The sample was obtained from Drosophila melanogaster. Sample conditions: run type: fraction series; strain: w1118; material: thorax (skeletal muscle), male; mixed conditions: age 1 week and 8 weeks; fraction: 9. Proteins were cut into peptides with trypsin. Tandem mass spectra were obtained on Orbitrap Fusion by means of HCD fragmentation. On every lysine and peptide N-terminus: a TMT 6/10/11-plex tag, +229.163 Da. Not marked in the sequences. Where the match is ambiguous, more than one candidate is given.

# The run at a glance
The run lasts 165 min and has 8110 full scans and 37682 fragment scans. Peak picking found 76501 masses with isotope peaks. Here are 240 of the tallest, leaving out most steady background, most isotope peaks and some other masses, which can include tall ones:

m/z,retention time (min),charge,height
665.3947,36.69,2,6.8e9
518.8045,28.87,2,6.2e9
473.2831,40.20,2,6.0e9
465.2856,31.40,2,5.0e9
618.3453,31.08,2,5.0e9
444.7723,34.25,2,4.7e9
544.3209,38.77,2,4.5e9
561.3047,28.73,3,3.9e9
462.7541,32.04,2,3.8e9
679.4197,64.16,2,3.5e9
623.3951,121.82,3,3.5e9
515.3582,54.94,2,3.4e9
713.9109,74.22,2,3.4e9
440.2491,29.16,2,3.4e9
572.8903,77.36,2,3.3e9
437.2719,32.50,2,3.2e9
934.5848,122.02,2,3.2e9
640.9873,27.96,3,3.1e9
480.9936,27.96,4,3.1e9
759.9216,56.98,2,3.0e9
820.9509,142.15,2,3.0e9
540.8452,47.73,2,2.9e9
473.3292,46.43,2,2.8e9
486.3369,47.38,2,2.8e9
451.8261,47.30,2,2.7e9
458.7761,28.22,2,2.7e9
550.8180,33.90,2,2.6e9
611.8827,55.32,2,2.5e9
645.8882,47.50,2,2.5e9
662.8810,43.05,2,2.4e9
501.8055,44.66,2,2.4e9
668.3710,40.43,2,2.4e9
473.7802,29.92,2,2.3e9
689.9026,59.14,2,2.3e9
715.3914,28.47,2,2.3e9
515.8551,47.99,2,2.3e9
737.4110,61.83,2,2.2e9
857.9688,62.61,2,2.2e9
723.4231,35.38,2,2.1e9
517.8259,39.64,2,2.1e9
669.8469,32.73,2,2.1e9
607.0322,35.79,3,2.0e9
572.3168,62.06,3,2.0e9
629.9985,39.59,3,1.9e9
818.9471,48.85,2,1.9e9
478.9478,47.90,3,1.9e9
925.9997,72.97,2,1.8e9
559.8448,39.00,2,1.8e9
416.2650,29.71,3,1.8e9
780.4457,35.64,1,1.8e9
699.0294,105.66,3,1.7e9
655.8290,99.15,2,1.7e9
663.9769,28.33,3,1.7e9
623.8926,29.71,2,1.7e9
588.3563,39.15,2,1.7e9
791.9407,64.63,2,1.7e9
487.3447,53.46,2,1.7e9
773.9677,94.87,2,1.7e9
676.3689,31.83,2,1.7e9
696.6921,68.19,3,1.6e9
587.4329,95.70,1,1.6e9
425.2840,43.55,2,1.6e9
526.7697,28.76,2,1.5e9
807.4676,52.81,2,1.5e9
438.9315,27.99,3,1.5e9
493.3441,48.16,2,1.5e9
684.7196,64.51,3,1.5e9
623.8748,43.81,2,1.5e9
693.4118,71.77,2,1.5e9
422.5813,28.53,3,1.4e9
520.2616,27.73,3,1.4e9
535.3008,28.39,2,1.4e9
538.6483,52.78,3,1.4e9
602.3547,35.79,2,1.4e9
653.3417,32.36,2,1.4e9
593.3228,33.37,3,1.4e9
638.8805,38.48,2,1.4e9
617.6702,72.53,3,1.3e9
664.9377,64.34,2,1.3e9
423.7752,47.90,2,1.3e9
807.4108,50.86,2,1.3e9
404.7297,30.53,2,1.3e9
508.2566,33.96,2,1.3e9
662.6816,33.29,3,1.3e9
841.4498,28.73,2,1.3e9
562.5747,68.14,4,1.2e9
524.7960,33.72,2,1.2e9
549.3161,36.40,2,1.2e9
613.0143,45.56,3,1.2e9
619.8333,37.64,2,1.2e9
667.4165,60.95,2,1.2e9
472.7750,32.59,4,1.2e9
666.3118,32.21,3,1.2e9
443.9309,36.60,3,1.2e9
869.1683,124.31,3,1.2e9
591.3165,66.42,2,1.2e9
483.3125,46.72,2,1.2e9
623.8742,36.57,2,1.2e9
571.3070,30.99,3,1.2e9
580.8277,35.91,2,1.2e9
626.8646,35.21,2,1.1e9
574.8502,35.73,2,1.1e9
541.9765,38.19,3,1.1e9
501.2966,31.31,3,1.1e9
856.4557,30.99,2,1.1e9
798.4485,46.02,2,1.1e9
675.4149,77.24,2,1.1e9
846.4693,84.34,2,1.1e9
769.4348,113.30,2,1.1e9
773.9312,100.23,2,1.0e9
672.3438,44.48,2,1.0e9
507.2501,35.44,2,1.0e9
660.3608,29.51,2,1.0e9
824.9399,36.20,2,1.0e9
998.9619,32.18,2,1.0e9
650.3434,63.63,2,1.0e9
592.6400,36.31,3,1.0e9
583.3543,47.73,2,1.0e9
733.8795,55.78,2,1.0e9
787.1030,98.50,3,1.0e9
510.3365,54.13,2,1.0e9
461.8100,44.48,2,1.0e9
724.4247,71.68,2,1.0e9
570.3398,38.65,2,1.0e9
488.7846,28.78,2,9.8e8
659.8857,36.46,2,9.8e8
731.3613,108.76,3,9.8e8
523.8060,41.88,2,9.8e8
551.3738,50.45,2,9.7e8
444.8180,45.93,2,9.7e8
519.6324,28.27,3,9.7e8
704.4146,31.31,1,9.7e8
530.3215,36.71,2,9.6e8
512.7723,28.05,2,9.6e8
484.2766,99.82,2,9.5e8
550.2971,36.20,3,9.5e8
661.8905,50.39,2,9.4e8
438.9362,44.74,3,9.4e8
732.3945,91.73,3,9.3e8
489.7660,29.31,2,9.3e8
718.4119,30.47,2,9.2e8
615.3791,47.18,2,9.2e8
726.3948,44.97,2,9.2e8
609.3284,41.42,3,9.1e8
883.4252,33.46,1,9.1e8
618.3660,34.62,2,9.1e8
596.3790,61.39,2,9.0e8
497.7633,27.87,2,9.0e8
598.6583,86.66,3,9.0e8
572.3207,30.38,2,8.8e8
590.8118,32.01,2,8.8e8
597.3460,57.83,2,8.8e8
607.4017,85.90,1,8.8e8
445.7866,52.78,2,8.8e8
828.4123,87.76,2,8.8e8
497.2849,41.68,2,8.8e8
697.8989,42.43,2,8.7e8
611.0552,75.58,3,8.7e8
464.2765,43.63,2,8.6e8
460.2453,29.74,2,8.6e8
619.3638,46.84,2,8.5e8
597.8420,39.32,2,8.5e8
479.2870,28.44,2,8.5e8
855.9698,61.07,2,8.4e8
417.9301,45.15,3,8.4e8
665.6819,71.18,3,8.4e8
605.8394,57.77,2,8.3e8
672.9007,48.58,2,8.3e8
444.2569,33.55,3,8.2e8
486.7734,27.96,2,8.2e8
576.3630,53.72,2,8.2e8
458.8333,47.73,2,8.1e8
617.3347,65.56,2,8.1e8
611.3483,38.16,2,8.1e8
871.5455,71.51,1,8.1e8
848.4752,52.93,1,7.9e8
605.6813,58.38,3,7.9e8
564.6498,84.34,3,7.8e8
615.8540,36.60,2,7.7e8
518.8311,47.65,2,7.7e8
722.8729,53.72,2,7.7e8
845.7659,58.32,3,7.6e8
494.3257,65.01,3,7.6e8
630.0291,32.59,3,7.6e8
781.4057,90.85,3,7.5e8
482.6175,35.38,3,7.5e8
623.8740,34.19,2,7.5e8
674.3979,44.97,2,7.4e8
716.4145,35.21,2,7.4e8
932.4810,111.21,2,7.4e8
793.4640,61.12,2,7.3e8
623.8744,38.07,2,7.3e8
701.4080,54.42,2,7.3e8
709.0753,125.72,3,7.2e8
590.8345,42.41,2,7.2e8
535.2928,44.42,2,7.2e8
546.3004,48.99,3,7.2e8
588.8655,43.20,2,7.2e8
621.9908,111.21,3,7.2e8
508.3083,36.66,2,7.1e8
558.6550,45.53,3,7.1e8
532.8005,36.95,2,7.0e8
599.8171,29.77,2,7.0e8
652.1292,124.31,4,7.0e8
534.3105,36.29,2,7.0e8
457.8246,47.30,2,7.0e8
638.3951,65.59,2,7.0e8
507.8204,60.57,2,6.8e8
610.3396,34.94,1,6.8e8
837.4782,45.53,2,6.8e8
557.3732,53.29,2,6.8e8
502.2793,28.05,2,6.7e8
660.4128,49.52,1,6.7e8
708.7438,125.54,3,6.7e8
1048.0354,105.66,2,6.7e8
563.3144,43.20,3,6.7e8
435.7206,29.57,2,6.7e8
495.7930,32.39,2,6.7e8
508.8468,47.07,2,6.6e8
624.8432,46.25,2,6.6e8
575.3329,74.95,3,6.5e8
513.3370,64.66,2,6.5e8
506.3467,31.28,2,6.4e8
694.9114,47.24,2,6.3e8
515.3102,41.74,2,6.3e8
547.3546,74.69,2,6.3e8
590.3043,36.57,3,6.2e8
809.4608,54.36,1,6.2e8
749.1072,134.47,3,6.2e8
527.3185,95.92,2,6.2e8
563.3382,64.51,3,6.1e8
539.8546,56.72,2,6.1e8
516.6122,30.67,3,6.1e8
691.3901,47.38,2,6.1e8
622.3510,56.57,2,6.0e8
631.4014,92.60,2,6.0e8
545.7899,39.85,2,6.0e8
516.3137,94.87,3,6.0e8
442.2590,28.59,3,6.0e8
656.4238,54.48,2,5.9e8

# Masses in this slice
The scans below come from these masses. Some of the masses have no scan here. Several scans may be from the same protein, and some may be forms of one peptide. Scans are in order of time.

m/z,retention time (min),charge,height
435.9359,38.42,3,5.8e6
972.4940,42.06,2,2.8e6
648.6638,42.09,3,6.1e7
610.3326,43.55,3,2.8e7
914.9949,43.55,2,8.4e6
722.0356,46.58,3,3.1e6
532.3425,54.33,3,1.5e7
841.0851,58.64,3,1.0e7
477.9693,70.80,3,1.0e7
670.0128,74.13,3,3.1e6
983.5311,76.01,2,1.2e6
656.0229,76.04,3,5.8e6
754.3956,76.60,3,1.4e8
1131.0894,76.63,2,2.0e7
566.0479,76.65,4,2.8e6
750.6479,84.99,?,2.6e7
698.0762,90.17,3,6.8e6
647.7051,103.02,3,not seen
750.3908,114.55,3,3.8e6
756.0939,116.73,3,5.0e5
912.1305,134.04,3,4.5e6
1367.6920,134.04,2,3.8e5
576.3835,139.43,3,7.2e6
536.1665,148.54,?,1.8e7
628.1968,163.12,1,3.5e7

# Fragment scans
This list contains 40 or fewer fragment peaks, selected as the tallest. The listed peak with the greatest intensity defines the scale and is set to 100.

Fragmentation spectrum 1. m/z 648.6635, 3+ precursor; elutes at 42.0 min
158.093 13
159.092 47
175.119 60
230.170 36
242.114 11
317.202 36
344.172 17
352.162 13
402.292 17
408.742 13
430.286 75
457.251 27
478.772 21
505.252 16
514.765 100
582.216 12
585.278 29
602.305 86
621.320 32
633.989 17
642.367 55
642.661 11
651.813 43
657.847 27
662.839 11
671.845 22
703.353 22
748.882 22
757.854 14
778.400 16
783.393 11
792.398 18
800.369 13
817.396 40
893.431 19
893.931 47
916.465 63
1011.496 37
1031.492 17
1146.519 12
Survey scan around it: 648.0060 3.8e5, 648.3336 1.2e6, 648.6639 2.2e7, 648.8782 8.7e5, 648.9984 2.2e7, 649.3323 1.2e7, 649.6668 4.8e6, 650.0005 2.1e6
Best candidate: SLPDRDDVNTPGSWR
Reliability: confident, 99%
Annotated peaks: {"158.09": "y1-NH3", "159.09": "imm. W", "175.12": "y1", "230.17": "tag ion", "242.11": "internal PGS", "317.20": "b1", "344.17": "y2-NH3", "402.29": "a2", "430.29": "b2", "457.25": "b6++", "505.25": "y4", "514.77": "b7++", "585.28": "y5-NH3", "602.31": "y5", "621.32": "b9++", "642.37": "b4", "642.66": "precursor-H2O+++", "651.81": "y11++", "662.84": "b10-H2O++", "671.85": "b10++", "703.35": "y6", "748.88": "b12++", "757.85": "y13++", "783.39": "b13-H2O++", "792.40": "b13++", "800.37": "y7-NH3", "817.40": "y7", "916.47": "y8", "1011.50": "b7-NH3", "1031.49": "y9", "1146.52": "y10"}

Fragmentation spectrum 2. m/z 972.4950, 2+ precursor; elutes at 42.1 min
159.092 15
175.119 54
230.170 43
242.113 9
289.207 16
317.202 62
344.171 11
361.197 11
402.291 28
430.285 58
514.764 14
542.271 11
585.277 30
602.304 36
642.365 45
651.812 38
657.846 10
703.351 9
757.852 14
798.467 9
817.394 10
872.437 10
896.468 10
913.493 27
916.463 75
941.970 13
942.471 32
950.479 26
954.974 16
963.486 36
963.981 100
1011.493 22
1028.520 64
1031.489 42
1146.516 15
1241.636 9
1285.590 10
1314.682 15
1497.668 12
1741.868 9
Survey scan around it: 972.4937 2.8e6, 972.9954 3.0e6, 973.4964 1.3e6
The same neutral mass as scan 1, in a different charge state and at about the same time. Recurring here: scan 1's y5, y6, y7, y8, y9, y10, y11++ and y13++.
Best candidate: SLPDRDDVNTPGSWR
Reliability: confident, 99%
Annotated peaks: {"159.09": "imm. W", "175.12": "y1", "230.17": "tag ion", "242.11": "internal PGS", "289.21": "a1", "317.20": "b1", "344.17": "y2-NH3", "361.20": "y2", "402.29": "a2", "430.29": "b2", "514.76": "b7++", "585.28": "y5-NH3", "602.30": "y5", "642.37": "b4", "651.81": "y11++", "703.35": "y6", "757.85": "y13++", "798.47": "b5", "817.39": "y7", "896.47": "b6-NH3", "913.49": "b6", "916.46": "y8", "963.49": "precursor-H2O++", "963.98": "precursor-NH3++", "1011.49": "b7-NH3", "1028.52": "b7", "1031.49": "y9", "1146.52": "y10", "1241.64": "b9", "1285.59": "y11-NH3", "1497.67": "y13-NH3"}

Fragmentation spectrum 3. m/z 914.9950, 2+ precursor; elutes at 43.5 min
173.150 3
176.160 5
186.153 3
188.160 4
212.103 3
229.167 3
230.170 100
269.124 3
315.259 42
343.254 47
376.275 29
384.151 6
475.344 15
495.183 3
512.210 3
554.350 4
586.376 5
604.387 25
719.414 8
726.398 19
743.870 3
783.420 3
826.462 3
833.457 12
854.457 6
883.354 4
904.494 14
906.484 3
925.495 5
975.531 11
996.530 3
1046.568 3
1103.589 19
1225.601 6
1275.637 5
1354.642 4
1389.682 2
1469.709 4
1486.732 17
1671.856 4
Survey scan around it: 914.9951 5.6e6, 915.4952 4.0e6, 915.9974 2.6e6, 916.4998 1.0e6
Best candidate: LPNGDGAAANDEVK
Reliability: confident, 99%
Annotated peaks: {"212.10": "internal PN", "230.17": "tag ion", "269.12": "internal PNG", "315.26": "a1", "343.25": "b1", "376.28": "y1", "384.15": "internal PNGD", "475.34": "y2", "512.21": "internal PNGDGA", "554.35": "b3", "586.38": "y3-H2O", "604.39": "y3", "719.41": "y4", "726.40": "b5", "743.87": "y13++", "783.42": "b6", "826.46": "a7", "833.46": "y5", "854.46": "b7", "904.49": "y6", "906.48": "precursor-NH3++", "925.50": "b8", "975.53": "y7", "996.53": "b9", "1046.57": "y8", "1103.59": "y9", "1225.60": "b11", "1275.64": "y11", "1354.64": "b12", "1389.68": "y12", "1469.71": "y13-NH3", "1486.73": "y13"}

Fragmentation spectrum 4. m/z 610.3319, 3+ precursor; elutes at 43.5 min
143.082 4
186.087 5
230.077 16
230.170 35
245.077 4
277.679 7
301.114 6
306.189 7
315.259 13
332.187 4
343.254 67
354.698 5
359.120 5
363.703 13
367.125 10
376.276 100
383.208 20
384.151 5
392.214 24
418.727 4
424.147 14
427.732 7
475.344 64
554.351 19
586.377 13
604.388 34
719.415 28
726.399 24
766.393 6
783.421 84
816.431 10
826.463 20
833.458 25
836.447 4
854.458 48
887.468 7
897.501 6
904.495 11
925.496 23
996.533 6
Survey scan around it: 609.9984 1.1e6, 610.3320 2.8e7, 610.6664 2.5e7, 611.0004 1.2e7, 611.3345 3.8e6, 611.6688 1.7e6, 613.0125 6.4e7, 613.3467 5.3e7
Same neutral mass as scan 3, at another charge and at about the same time. Shared peaks include that scan's b8, b9, y1, y2, y3, y4, y5 and y6.
Best candidate: LPNGDGAAANDEVK
Reliability: confident, 99%
Annotated peaks: {"143.08": "internal AA", "186.09": "internal AN", "230.08": "internal ND", "230.17": "tag ion", "245.08": "internal DE", "301.11": "internal AND", "315.26": "a1", "343.25": "b1", "359.12": "internal NDE", "376.28": "y1", "384.15": "internal PNGD", "475.34": "y2", "554.35": "b3", "586.38": "y3-H2O", "604.39": "y3", "719.42": "y4", "726.40": "b5", "766.39": "b6-NH3", "783.42": "b6", "816.43": "y5-NH3", "826.46": "a7", "833.46": "y5", "836.45": "b7-H2O", "854.46": "b7", "887.47": "y6-NH3", "897.50": "a8", "904.50": "y6", "925.50": "b8", "996.53": "b9"}

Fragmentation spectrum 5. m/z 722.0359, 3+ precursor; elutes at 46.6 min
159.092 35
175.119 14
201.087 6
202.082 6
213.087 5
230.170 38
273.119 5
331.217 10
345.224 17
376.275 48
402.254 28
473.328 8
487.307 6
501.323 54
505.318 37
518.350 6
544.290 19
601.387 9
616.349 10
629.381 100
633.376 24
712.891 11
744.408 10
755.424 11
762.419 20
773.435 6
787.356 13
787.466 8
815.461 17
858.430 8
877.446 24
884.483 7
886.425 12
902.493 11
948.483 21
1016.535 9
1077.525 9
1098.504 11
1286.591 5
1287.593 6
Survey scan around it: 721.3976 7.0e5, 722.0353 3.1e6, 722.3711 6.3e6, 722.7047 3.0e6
Best candidate: TAVQWSNAEADEQEK
Reliability: confident, 99%
Annotated peaks: {"159.09": "imm. W", "201.09": "internal AE", "202.08": "internal SN", "230.17": "tag ion", "273.12": "internal SNA", "331.22": "b1", "376.28": "y1", "402.25": "b2", "473.33": "a3", "487.31": "y2-H2O", "501.32": "b3", "505.32": "y2", "601.39": "a4", "616.35": "y3-NH3", "629.38": "b4", "633.38": "y3", "744.41": "y4-H2O", "762.42": "y4", "787.47": "a5", "815.46": "b5", "877.45": "y5", "884.48": "b6-H2O", "902.49": "b6", "948.48": "y6", "1016.54": "b7", "1077.53": "y7"}

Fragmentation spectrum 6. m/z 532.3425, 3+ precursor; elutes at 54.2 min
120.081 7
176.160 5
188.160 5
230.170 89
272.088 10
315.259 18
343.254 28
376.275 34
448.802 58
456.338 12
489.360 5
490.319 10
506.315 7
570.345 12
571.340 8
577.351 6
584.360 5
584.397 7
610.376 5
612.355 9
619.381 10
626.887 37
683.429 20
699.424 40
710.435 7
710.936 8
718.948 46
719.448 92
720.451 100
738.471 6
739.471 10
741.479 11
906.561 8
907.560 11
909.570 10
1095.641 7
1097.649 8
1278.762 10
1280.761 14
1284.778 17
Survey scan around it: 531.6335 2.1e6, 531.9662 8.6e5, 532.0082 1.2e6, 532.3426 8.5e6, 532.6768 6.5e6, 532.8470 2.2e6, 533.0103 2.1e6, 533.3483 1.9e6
Best candidate: IGIADYKK
Reliability: possible, 60%
Alternatives: IIGADYKK, unlikely, 35%
Annotated peaks (top candidate): {"230.17": "tag ion", "315.26": "a1", "343.25": "b1", "376.28": "y1", "448.80": "y3++", "506.32": "y4++", "584.40": "b4", "610.38": "b7++", "626.89": "y7++", "699.42": "b5"}

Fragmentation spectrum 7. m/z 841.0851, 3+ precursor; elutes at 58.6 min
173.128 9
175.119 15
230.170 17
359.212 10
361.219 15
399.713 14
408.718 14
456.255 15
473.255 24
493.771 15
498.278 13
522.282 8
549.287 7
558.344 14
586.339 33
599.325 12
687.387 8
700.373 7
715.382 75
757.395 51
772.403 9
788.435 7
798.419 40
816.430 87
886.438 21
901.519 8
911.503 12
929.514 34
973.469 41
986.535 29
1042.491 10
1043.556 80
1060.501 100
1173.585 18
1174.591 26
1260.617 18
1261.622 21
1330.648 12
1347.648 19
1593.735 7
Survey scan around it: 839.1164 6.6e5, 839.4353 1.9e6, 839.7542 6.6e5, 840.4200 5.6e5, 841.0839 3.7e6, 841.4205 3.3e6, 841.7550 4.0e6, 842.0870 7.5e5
Best candidate: ENLETLGGMSSISSEGTTHSVR
Reliability: confident, 99%
Annotated peaks: {"175.12": "y1", "230.17": "tag ion", "359.21": "b1", "361.22": "y3", "473.26": "b2", "498.28": "y4", "558.34": "a3", "586.34": "b3", "599.33": "y5", "687.39": "a4", "700.37": "y6", "715.38": "b4", "757.40": "y7", "788.44": "a5", "798.42": "b5-H2O", "816.43": "b5", "886.44": "y8", "901.52": "a6", "911.50": "b6-H2O", "929.51": "b6", "973.47": "y9", "986.54": "b7", "1042.49": "y10-H2O", "1043.56": "b8", "1060.50": "y10", "1173.59": "y11", "1174.59": "b9", "1260.62": "y12", "1261.62": "b10", "1330.65": "b11-H2O", "1347.65": "y13"}

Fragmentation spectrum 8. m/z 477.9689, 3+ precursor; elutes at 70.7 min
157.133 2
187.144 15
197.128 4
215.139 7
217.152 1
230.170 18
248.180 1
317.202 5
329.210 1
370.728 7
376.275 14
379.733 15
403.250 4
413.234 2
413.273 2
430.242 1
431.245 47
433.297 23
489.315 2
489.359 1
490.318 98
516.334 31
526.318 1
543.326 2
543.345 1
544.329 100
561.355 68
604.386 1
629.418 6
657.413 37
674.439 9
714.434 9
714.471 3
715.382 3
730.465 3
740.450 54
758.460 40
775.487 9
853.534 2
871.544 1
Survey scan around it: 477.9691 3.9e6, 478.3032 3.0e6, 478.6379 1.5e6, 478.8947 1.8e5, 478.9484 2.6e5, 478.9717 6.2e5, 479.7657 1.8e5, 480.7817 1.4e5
Best candidate: GVASLNATIK
Reliability: possible, 45%
Annotated peaks: {"230.17": "tag ion", "376.28": "y1", "379.73": "y5-NH3++", "489.36": "y2", "516.33": "a4", "526.32": "b4-H2O", "544.33": "b4", "629.42": "a5", "657.41": "b5", "758.46": "y5-NH3", "775.49": "y5", "871.54": "y6-NH3"}

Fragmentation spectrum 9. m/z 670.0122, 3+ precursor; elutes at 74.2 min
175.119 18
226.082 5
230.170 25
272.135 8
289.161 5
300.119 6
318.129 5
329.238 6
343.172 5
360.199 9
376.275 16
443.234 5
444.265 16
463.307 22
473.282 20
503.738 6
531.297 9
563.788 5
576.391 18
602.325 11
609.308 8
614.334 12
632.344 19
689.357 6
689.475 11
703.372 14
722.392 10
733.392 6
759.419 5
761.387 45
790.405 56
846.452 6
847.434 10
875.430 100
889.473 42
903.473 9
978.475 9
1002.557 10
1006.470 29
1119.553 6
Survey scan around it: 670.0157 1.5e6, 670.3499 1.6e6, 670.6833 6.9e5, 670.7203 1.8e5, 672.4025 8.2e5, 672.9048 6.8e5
Best candidate: VDSTENMLVSTELANR
Reliability: confident, 99%
Annotated peaks: {"175.12": "y1", "230.17": "tag ion", "272.14": "y2-NH3", "289.16": "y2", "300.12": "internal STE-H2O", "318.13": "internal STE", "329.24": "b1", "343.17": "y3-NH3", "360.20": "y3", "444.27": "b2", "473.28": "y4", "531.30": "b3", "602.33": "y5", "614.33": "b4-H2O", "632.34": "b4", "703.37": "y6", "733.39": "a5", "761.39": "b5", "790.41": "y7", "847.43": "a6", "875.43": "b6", "889.47": "y8", "978.48": "a7", "1002.56": "y9", "1006.47": "b7", "1119.55": "b8"}

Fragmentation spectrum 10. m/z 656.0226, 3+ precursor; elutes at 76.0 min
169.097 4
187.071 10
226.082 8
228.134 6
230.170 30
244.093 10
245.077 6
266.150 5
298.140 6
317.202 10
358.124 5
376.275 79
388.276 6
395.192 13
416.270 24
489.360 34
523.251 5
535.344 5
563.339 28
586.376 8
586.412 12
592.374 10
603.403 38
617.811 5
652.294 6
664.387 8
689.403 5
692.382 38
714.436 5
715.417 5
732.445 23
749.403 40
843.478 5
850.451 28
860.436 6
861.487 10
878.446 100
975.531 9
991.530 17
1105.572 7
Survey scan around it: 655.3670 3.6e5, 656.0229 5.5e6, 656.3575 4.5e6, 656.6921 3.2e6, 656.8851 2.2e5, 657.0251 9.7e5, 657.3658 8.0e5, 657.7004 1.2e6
Best candidate: SVFEGELNEENLK
Reliability: confident, 99%
Annotated peaks: {"187.07": "internal EG", "226.08": "internal NE-H2O", "228.13": "internal LN", "230.17": "tag ion", "244.09": "internal NE", "317.20": "b1", "376.28": "y1", "388.28": "a2", "416.27": "b2", "489.36": "y2", "535.34": "a3", "563.34": "b3", "586.38": "y3-NH3", "603.40": "y3", "664.39": "a4", "692.38": "b4", "714.44": "y4-H2O", "715.42": "y4-NH3", "732.45": "y4", "749.40": "b5", "843.48": "y5-H2O", "850.45": "a6", "860.44": "b6-H2O", "861.49": "y5", "878.45": "b6", "975.53": "y6", "991.53": "b7", "1105.57": "b8"}

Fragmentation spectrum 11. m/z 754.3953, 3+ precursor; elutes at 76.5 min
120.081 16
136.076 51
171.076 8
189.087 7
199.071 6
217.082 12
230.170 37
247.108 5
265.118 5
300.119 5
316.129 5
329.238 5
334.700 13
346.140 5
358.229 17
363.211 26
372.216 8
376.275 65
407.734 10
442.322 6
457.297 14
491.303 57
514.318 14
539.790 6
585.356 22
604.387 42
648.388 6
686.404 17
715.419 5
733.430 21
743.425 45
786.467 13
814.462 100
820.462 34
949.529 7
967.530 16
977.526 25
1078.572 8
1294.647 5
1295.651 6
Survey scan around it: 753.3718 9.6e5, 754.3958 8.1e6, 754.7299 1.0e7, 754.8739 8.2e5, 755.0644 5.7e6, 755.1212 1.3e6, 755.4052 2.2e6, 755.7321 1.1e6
Best candidate: QVGATGAYTSEFSELDK
Reliability: confident, 99%
Annotated peaks: {"120.08": "imm. F", "136.08": "imm. Y", "171.08": "internal TS-H2O", "189.09": "internal TS", "199.07": "internal SE-H2O", "217.08": "internal SE", "230.17": "tag ion", "247.11": "internal YT-H2O", "265.12": "internal YT", "358.23": "b1", "376.28": "y1", "457.30": "b2", "491.30": "y2", "514.32": "b3", "539.79": "y7-H2O++", "585.36": "b4", "604.39": "y3", "686.40": "b5", "715.42": "y4-H2O", "733.43": "y4", "743.43": "b6", "786.47": "a7", "814.46": "b7", "820.46": "y5", "949.53": "a8", "967.53": "y6", "977.53": "b8", "1078.57": "b9", "1294.65": "b11", "1295.65": "b11 isotope"}

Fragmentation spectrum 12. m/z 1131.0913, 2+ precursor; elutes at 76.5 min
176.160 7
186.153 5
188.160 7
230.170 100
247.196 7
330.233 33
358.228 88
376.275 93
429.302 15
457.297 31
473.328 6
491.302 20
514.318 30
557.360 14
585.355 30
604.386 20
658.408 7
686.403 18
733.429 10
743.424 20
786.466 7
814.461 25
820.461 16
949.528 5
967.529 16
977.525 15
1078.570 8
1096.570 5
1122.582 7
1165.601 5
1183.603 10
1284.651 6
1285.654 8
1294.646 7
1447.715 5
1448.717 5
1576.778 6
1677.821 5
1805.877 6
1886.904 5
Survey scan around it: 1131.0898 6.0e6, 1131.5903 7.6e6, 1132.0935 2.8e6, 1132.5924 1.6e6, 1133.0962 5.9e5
The same neutral mass as scan 11, at another charge and at about the same time. Shared peaks include that scan's b9, b11, y1, y2, y3, y4, y5 and y6.
Best candidate: QVGATGAYTSEFSELDK
Reliability: confident, 99%
Annotated peaks: {"230.17": "tag ion", "330.23": "a1", "358.23": "b1", "376.28": "y1", "429.30": "a2", "457.30": "b2", "491.30": "y2", "514.32": "b3", "557.36": "a4", "585.36": "b4", "604.39": "y3", "658.41": "a5", "686.40": "b5", "733.43": "y4", "743.42": "b6", "786.47": "a7", "814.46": "b7", "820.46": "y5", "949.53": "a8", "967.53": "y6", "977.53": "b8", "1078.57": "b9", "1096.57": "y7", "1122.58": "precursor-NH3++", "1165.60": "b10", "1183.60": "y8", "1284.65": "y9", "1285.65": "y9 isotope", "1294.65": "b11", "1447.72": "y10", "1448.72": "y10 isotope", "1886.90": "y16-NH3"}

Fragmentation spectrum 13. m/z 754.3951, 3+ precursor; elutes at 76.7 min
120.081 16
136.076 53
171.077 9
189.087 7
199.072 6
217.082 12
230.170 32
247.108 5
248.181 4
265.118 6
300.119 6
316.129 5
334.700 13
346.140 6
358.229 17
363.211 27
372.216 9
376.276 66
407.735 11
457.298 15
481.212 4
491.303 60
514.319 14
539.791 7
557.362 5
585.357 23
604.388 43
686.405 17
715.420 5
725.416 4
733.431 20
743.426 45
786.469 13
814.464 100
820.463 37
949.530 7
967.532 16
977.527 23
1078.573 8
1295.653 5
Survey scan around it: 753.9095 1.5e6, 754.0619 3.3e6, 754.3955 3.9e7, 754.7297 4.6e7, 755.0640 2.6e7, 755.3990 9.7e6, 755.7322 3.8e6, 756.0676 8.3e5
The same precursor as scan 11 and at about the same time. The peaks in common include that scan's b8, b9, y1, y2, y3, y4, y5 and y6.
Best candidate: QVGATGAYTSEFSELDK
Reliability: confident, 99%
Annotated peaks: {"120.08": "imm. F", "136.08": "imm. Y", "171.08": "internal TS-H2O", "189.09": "internal TS", "199.07": "internal SE-H2O", "217.08": "internal SE", "230.17": "tag ion", "247.11": "internal YT-H2O", "265.12": "internal YT", "358.23": "b1", "376.28": "y1", "457.30": "b2", "491.30": "y2", "514.32": "b3", "539.79": "y7-H2O++", "557.36": "a4", "585.36": "b4", "604.39": "y3", "686.41": "b5", "715.42": "y4-H2O", "725.42": "b6-H2O", "733.43": "y4", "743.43": "b6", "786.47": "a7", "814.46": "b7", "820.46": "y5", "949.53": "y6-H2O", "967.53": "y6", "977.53": "b8", "1078.57": "b9"}

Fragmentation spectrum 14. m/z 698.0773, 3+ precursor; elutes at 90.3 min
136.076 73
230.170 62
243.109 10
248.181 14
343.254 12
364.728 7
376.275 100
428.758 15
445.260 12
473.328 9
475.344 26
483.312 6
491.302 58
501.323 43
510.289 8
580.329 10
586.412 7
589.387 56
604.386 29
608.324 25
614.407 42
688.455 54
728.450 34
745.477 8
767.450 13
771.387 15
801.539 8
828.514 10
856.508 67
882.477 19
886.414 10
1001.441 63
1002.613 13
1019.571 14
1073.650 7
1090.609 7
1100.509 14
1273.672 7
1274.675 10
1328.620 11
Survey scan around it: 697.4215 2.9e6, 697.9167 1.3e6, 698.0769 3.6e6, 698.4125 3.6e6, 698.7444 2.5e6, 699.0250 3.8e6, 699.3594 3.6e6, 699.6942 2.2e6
Best candidate: LGTINQYAGGSIVNVK
Reliability: confident, 99%
Annotated peaks: {"136.08": "imm. Y", "230.17": "tag ion", "243.11": "internal NQ", "343.25": "b1", "376.28": "y1", "473.33": "a3", "475.34": "y2", "483.31": "b3-H2O", "501.32": "b3", "586.41": "a4", "589.39": "y3", "614.41": "b4", "688.46": "y4", "728.45": "b5", "801.54": "y5", "828.51": "a6", "856.51": "b6", "1002.61": "y8", "1019.57": "b7", "1073.65": "y9", "1090.61": "b8", "1273.67": "b11-H2O", "1274.68": "b11-H2O isotope"}

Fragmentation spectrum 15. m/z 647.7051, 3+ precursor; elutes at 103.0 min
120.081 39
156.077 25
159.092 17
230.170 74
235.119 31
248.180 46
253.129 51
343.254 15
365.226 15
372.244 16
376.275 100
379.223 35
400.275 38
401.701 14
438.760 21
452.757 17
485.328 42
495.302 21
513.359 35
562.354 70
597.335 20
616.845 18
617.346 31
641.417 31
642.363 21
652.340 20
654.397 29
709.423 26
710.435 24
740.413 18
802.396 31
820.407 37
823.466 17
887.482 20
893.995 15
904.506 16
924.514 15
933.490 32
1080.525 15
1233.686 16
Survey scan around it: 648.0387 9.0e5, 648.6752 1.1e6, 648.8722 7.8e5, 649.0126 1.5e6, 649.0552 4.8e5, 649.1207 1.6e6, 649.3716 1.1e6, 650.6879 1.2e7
Best candidate: IREEFITNFWK
Reliability: confident, 99%
Annotated peaks: {"120.08": "imm. F", "159.09": "imm. W", "230.17": "tag ion", "343.25": "b1", "376.28": "y1", "379.22": "b4++", "452.76": "b5++", "562.35": "y2", "616.85": "b8++", "709.42": "y3", "740.41": "b4-NH3", "823.47": "y4", "887.48": "b5-NH3", "904.51": "b5", "924.51": "y5"}

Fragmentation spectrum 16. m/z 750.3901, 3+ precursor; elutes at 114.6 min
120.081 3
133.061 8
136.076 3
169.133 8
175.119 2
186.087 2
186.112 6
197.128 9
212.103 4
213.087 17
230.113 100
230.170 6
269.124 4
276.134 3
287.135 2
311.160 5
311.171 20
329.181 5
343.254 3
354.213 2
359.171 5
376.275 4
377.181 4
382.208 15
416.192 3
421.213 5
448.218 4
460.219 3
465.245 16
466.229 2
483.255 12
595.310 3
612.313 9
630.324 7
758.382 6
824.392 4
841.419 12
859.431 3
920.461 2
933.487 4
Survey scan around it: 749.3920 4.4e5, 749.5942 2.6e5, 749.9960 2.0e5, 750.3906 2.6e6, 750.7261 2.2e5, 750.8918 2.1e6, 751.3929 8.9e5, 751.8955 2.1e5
Best candidate: LPSYENLPWTAMAGSAGVR
Reliability: possible, 60%
Annotated peaks: {"136.08": "imm. Y", "175.12": "y1", "230.17": "tag ion", "343.25": "b1", "920.46": "y10", "933.49": "b6"}

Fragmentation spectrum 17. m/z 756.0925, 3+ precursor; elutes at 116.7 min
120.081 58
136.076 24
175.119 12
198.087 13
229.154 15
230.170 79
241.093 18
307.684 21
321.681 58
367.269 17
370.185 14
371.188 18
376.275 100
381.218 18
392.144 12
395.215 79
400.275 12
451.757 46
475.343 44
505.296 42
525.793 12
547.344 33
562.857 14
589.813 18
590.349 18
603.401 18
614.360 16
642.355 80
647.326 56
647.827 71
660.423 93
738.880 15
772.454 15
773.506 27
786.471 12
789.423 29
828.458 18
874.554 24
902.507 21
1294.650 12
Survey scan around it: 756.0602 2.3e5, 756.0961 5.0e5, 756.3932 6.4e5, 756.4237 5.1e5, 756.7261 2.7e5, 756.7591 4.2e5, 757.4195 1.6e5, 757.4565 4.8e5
Best candidate: FQHFLFEDVTLGQVK
Reliability: confident, 99%
Annotated peaks: {"120.08": "imm. F", "230.17": "tag ion", "321.68": "b3++", "376.28": "y1", "392.14": "internal FED", "395.22": "b4++", "451.76": "b5++", "475.34": "y2", "505.30": "b2", "589.81": "b7++", "603.40": "y3", "614.36": "a3", "642.36": "b3", "647.33": "b8++", "647.83": "b8++ isotope", "660.42": "y4", "773.51": "y5", "789.42": "b4", "874.55": "y6", "902.51": "b5"}

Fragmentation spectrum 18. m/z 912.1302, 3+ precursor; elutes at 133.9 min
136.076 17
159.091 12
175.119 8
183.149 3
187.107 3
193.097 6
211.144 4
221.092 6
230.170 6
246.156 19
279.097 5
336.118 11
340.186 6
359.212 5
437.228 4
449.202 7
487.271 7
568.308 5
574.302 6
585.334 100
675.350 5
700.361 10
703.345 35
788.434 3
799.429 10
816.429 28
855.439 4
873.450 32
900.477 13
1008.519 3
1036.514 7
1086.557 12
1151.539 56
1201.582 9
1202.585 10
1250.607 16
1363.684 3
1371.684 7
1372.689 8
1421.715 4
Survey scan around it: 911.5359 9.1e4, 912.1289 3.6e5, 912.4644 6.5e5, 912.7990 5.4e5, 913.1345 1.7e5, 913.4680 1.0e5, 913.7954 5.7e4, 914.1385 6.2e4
Best candidate: EQSELGYDVIGLDWTVDPLEAR
Reliability: confident, 99%
Annotated peaks: {"136.08": "imm. Y", "159.09": "imm. W", "175.12": "y1", "183.15": "internal PL-CO", "193.10": "internal GY-CO", "211.14": "internal PL", "221.09": "internal GY", "230.17": "tag ion", "246.16": "y2", "279.10": "internal YD", "336.12": "internal GYD", "340.19": "internal PLE", "359.21": "b1", "449.20": "internal LGYD", "487.27": "b2", "568.31": "y5-NH3", "574.30": "b3", "585.33": "y5", "675.35": "a4", "700.36": "y6", "703.35": "b4", "788.43": "a5", "799.43": "y7", "816.43": "b5", "855.44": "b6-H2O", "873.45": "b6", "900.48": "y8", "1008.52": "a7", "1036.51": "b7", "1086.56": "y9", "1151.54": "b8", "1201.58": "y10", "1202.59": "y10 isotope", "1250.61": "b9", "1363.68": "b10", "1371.68": "y12", "1372.69": "y12 isotope"}

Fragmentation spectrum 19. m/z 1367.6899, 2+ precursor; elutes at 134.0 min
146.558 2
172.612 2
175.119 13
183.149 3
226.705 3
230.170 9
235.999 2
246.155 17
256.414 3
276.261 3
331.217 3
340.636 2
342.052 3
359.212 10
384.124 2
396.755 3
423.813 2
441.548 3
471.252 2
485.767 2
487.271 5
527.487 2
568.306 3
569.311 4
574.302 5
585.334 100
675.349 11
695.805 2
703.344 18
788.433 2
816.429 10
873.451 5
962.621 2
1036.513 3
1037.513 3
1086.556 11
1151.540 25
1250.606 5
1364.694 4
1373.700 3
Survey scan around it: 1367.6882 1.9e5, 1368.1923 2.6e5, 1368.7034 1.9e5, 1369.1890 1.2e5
Same neutral mass as scan 18, at another charge and at about the same time. The peaks in common include scan 18's b6, b7, b8, b9, y1, y2, y5 and y9.
Best candidate: EQSELGYDVIGLDWTVDPLEAR
Reliability: confident, 99%
Annotated peaks: {"175.12": "y1", "230.17": "tag ion", "246.16": "y2", "331.22": "a1", "359.21": "b1", "471.25": "y4-NH3", "487.27": "b2", "568.31": "y5-NH3", "574.30": "b3", "585.33": "y5", "675.35": "a4", "703.34": "b4", "788.43": "a5", "816.43": "b5", "873.45": "b6", "1036.51": "b7", "1037.51": "b7 isotope", "1086.56": "y9", "1151.54": "b8", "1250.61": "b9"}

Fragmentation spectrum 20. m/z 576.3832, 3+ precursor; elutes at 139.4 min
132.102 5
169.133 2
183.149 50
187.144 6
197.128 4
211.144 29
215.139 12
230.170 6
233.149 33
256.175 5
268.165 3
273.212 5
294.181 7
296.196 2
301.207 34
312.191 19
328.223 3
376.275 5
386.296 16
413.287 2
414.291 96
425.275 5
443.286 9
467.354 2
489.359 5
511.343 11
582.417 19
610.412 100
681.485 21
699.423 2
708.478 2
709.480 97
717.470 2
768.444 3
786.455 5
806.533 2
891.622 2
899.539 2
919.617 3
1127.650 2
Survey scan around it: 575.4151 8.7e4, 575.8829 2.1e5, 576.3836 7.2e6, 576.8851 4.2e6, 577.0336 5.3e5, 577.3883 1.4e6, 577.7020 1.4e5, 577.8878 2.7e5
Best candidate: AIPVVPITLFAK
Reliability: probable, 90%
Annotated peaks: {"169.13": "internal PV-CO", "183.15": "internal IP-CO", "187.14": "internal IT-CO", "197.13": "internal PV", "211.14": "internal IP", "215.14": "internal IT", "230.17": "tag ion", "273.21": "a1", "294.18": "internal PIT-H2O", "296.20": "internal PVV", "301.21": "b1", "312.19": "internal PIT", "328.22": "internal ITL", "376.28": "y1", "386.30": "a2", "414.29": "b2", "425.28": "internal PITL", "511.34": "b3", "582.42": "a4", "610.41": "b4", "681.49": "a5", "709.48": "b5", "806.53": "b6", "891.62": "a7", "919.62": "b7"}
Likely interfering peptide: LLEGGSLLDIIK [z=3] - y2 489.36, b5 699.42, y4 717.47, b6 786.46, b7 899.54, b9 1127.65

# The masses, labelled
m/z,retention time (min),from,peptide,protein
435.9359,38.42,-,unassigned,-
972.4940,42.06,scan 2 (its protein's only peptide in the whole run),SLPDRDDVNTPGSWR,eIF4B (rests on one peptide)
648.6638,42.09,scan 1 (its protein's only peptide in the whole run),SLPDRDDVNTPGSWR,eIF4B (rests on one peptide)
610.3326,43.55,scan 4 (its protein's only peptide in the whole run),LPNGDGAAANDEVK,Uck (rests on one peptide)
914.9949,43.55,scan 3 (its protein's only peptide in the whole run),LPNGDGAAANDEVK,Uck (rests on one peptide)
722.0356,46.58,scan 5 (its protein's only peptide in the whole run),TAVQWSNAEADEQEK,CG5033 (rests on one peptide)
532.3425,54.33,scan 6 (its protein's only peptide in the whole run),IGIADYKK (uncertain),"Cilia- and flagella-associated protein 52 (W8NYV8), if the peptide is right (rests on one peptide)"
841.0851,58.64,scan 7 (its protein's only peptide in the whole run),ENLETLGGMSSISSEGTTHSVR,Fim-RD (rests on one peptide)
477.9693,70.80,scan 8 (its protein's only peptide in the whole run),GVASLNATIK (only a guess),"Cmtr1, if the peptide is right (rests on one peptide)"
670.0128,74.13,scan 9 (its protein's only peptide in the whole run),VDSTENMLVSTELANR,cyri (rests on one peptide)
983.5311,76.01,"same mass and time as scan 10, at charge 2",SVFEGELNEENLK,Pdi
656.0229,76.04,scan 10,SVFEGELNEENLK,Pdi
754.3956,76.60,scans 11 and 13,QVGATGAYTSEFSELDK,LanB1
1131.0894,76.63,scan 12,QVGATGAYTSEFSELDK,LanB1
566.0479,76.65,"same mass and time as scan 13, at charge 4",QVGATGAYTSEFSELDK,LanB1
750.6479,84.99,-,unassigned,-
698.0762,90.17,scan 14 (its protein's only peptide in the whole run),LGTINQYAGGSIVNVK,trypsin (Q9VXC7) (rests on one peptide)
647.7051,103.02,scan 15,IREEFITNFWK,Nup133
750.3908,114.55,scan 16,LPSYENLPWTAMAGSAGVR (uncertain),"Nup133, if the peptide is right"
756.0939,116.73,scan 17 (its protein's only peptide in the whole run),FQHFLFEDVTLGQVK,FBXL9 (rests on one peptide)
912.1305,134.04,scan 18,EQSELGYDVIGLDWTVDPLEAR,Urod
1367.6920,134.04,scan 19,EQSELGYDVIGLDWTVDPLEAR,Urod
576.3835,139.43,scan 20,AIPVVPITLFAK,Urod
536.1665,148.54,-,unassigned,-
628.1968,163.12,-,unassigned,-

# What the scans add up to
- Scans 18, 19 and 20: 2 peptides of Uroporphyrinogen decarboxylase (Urod, Q8MRV9). These scans cover residues 247-258 and 266-287 of its 356 residues.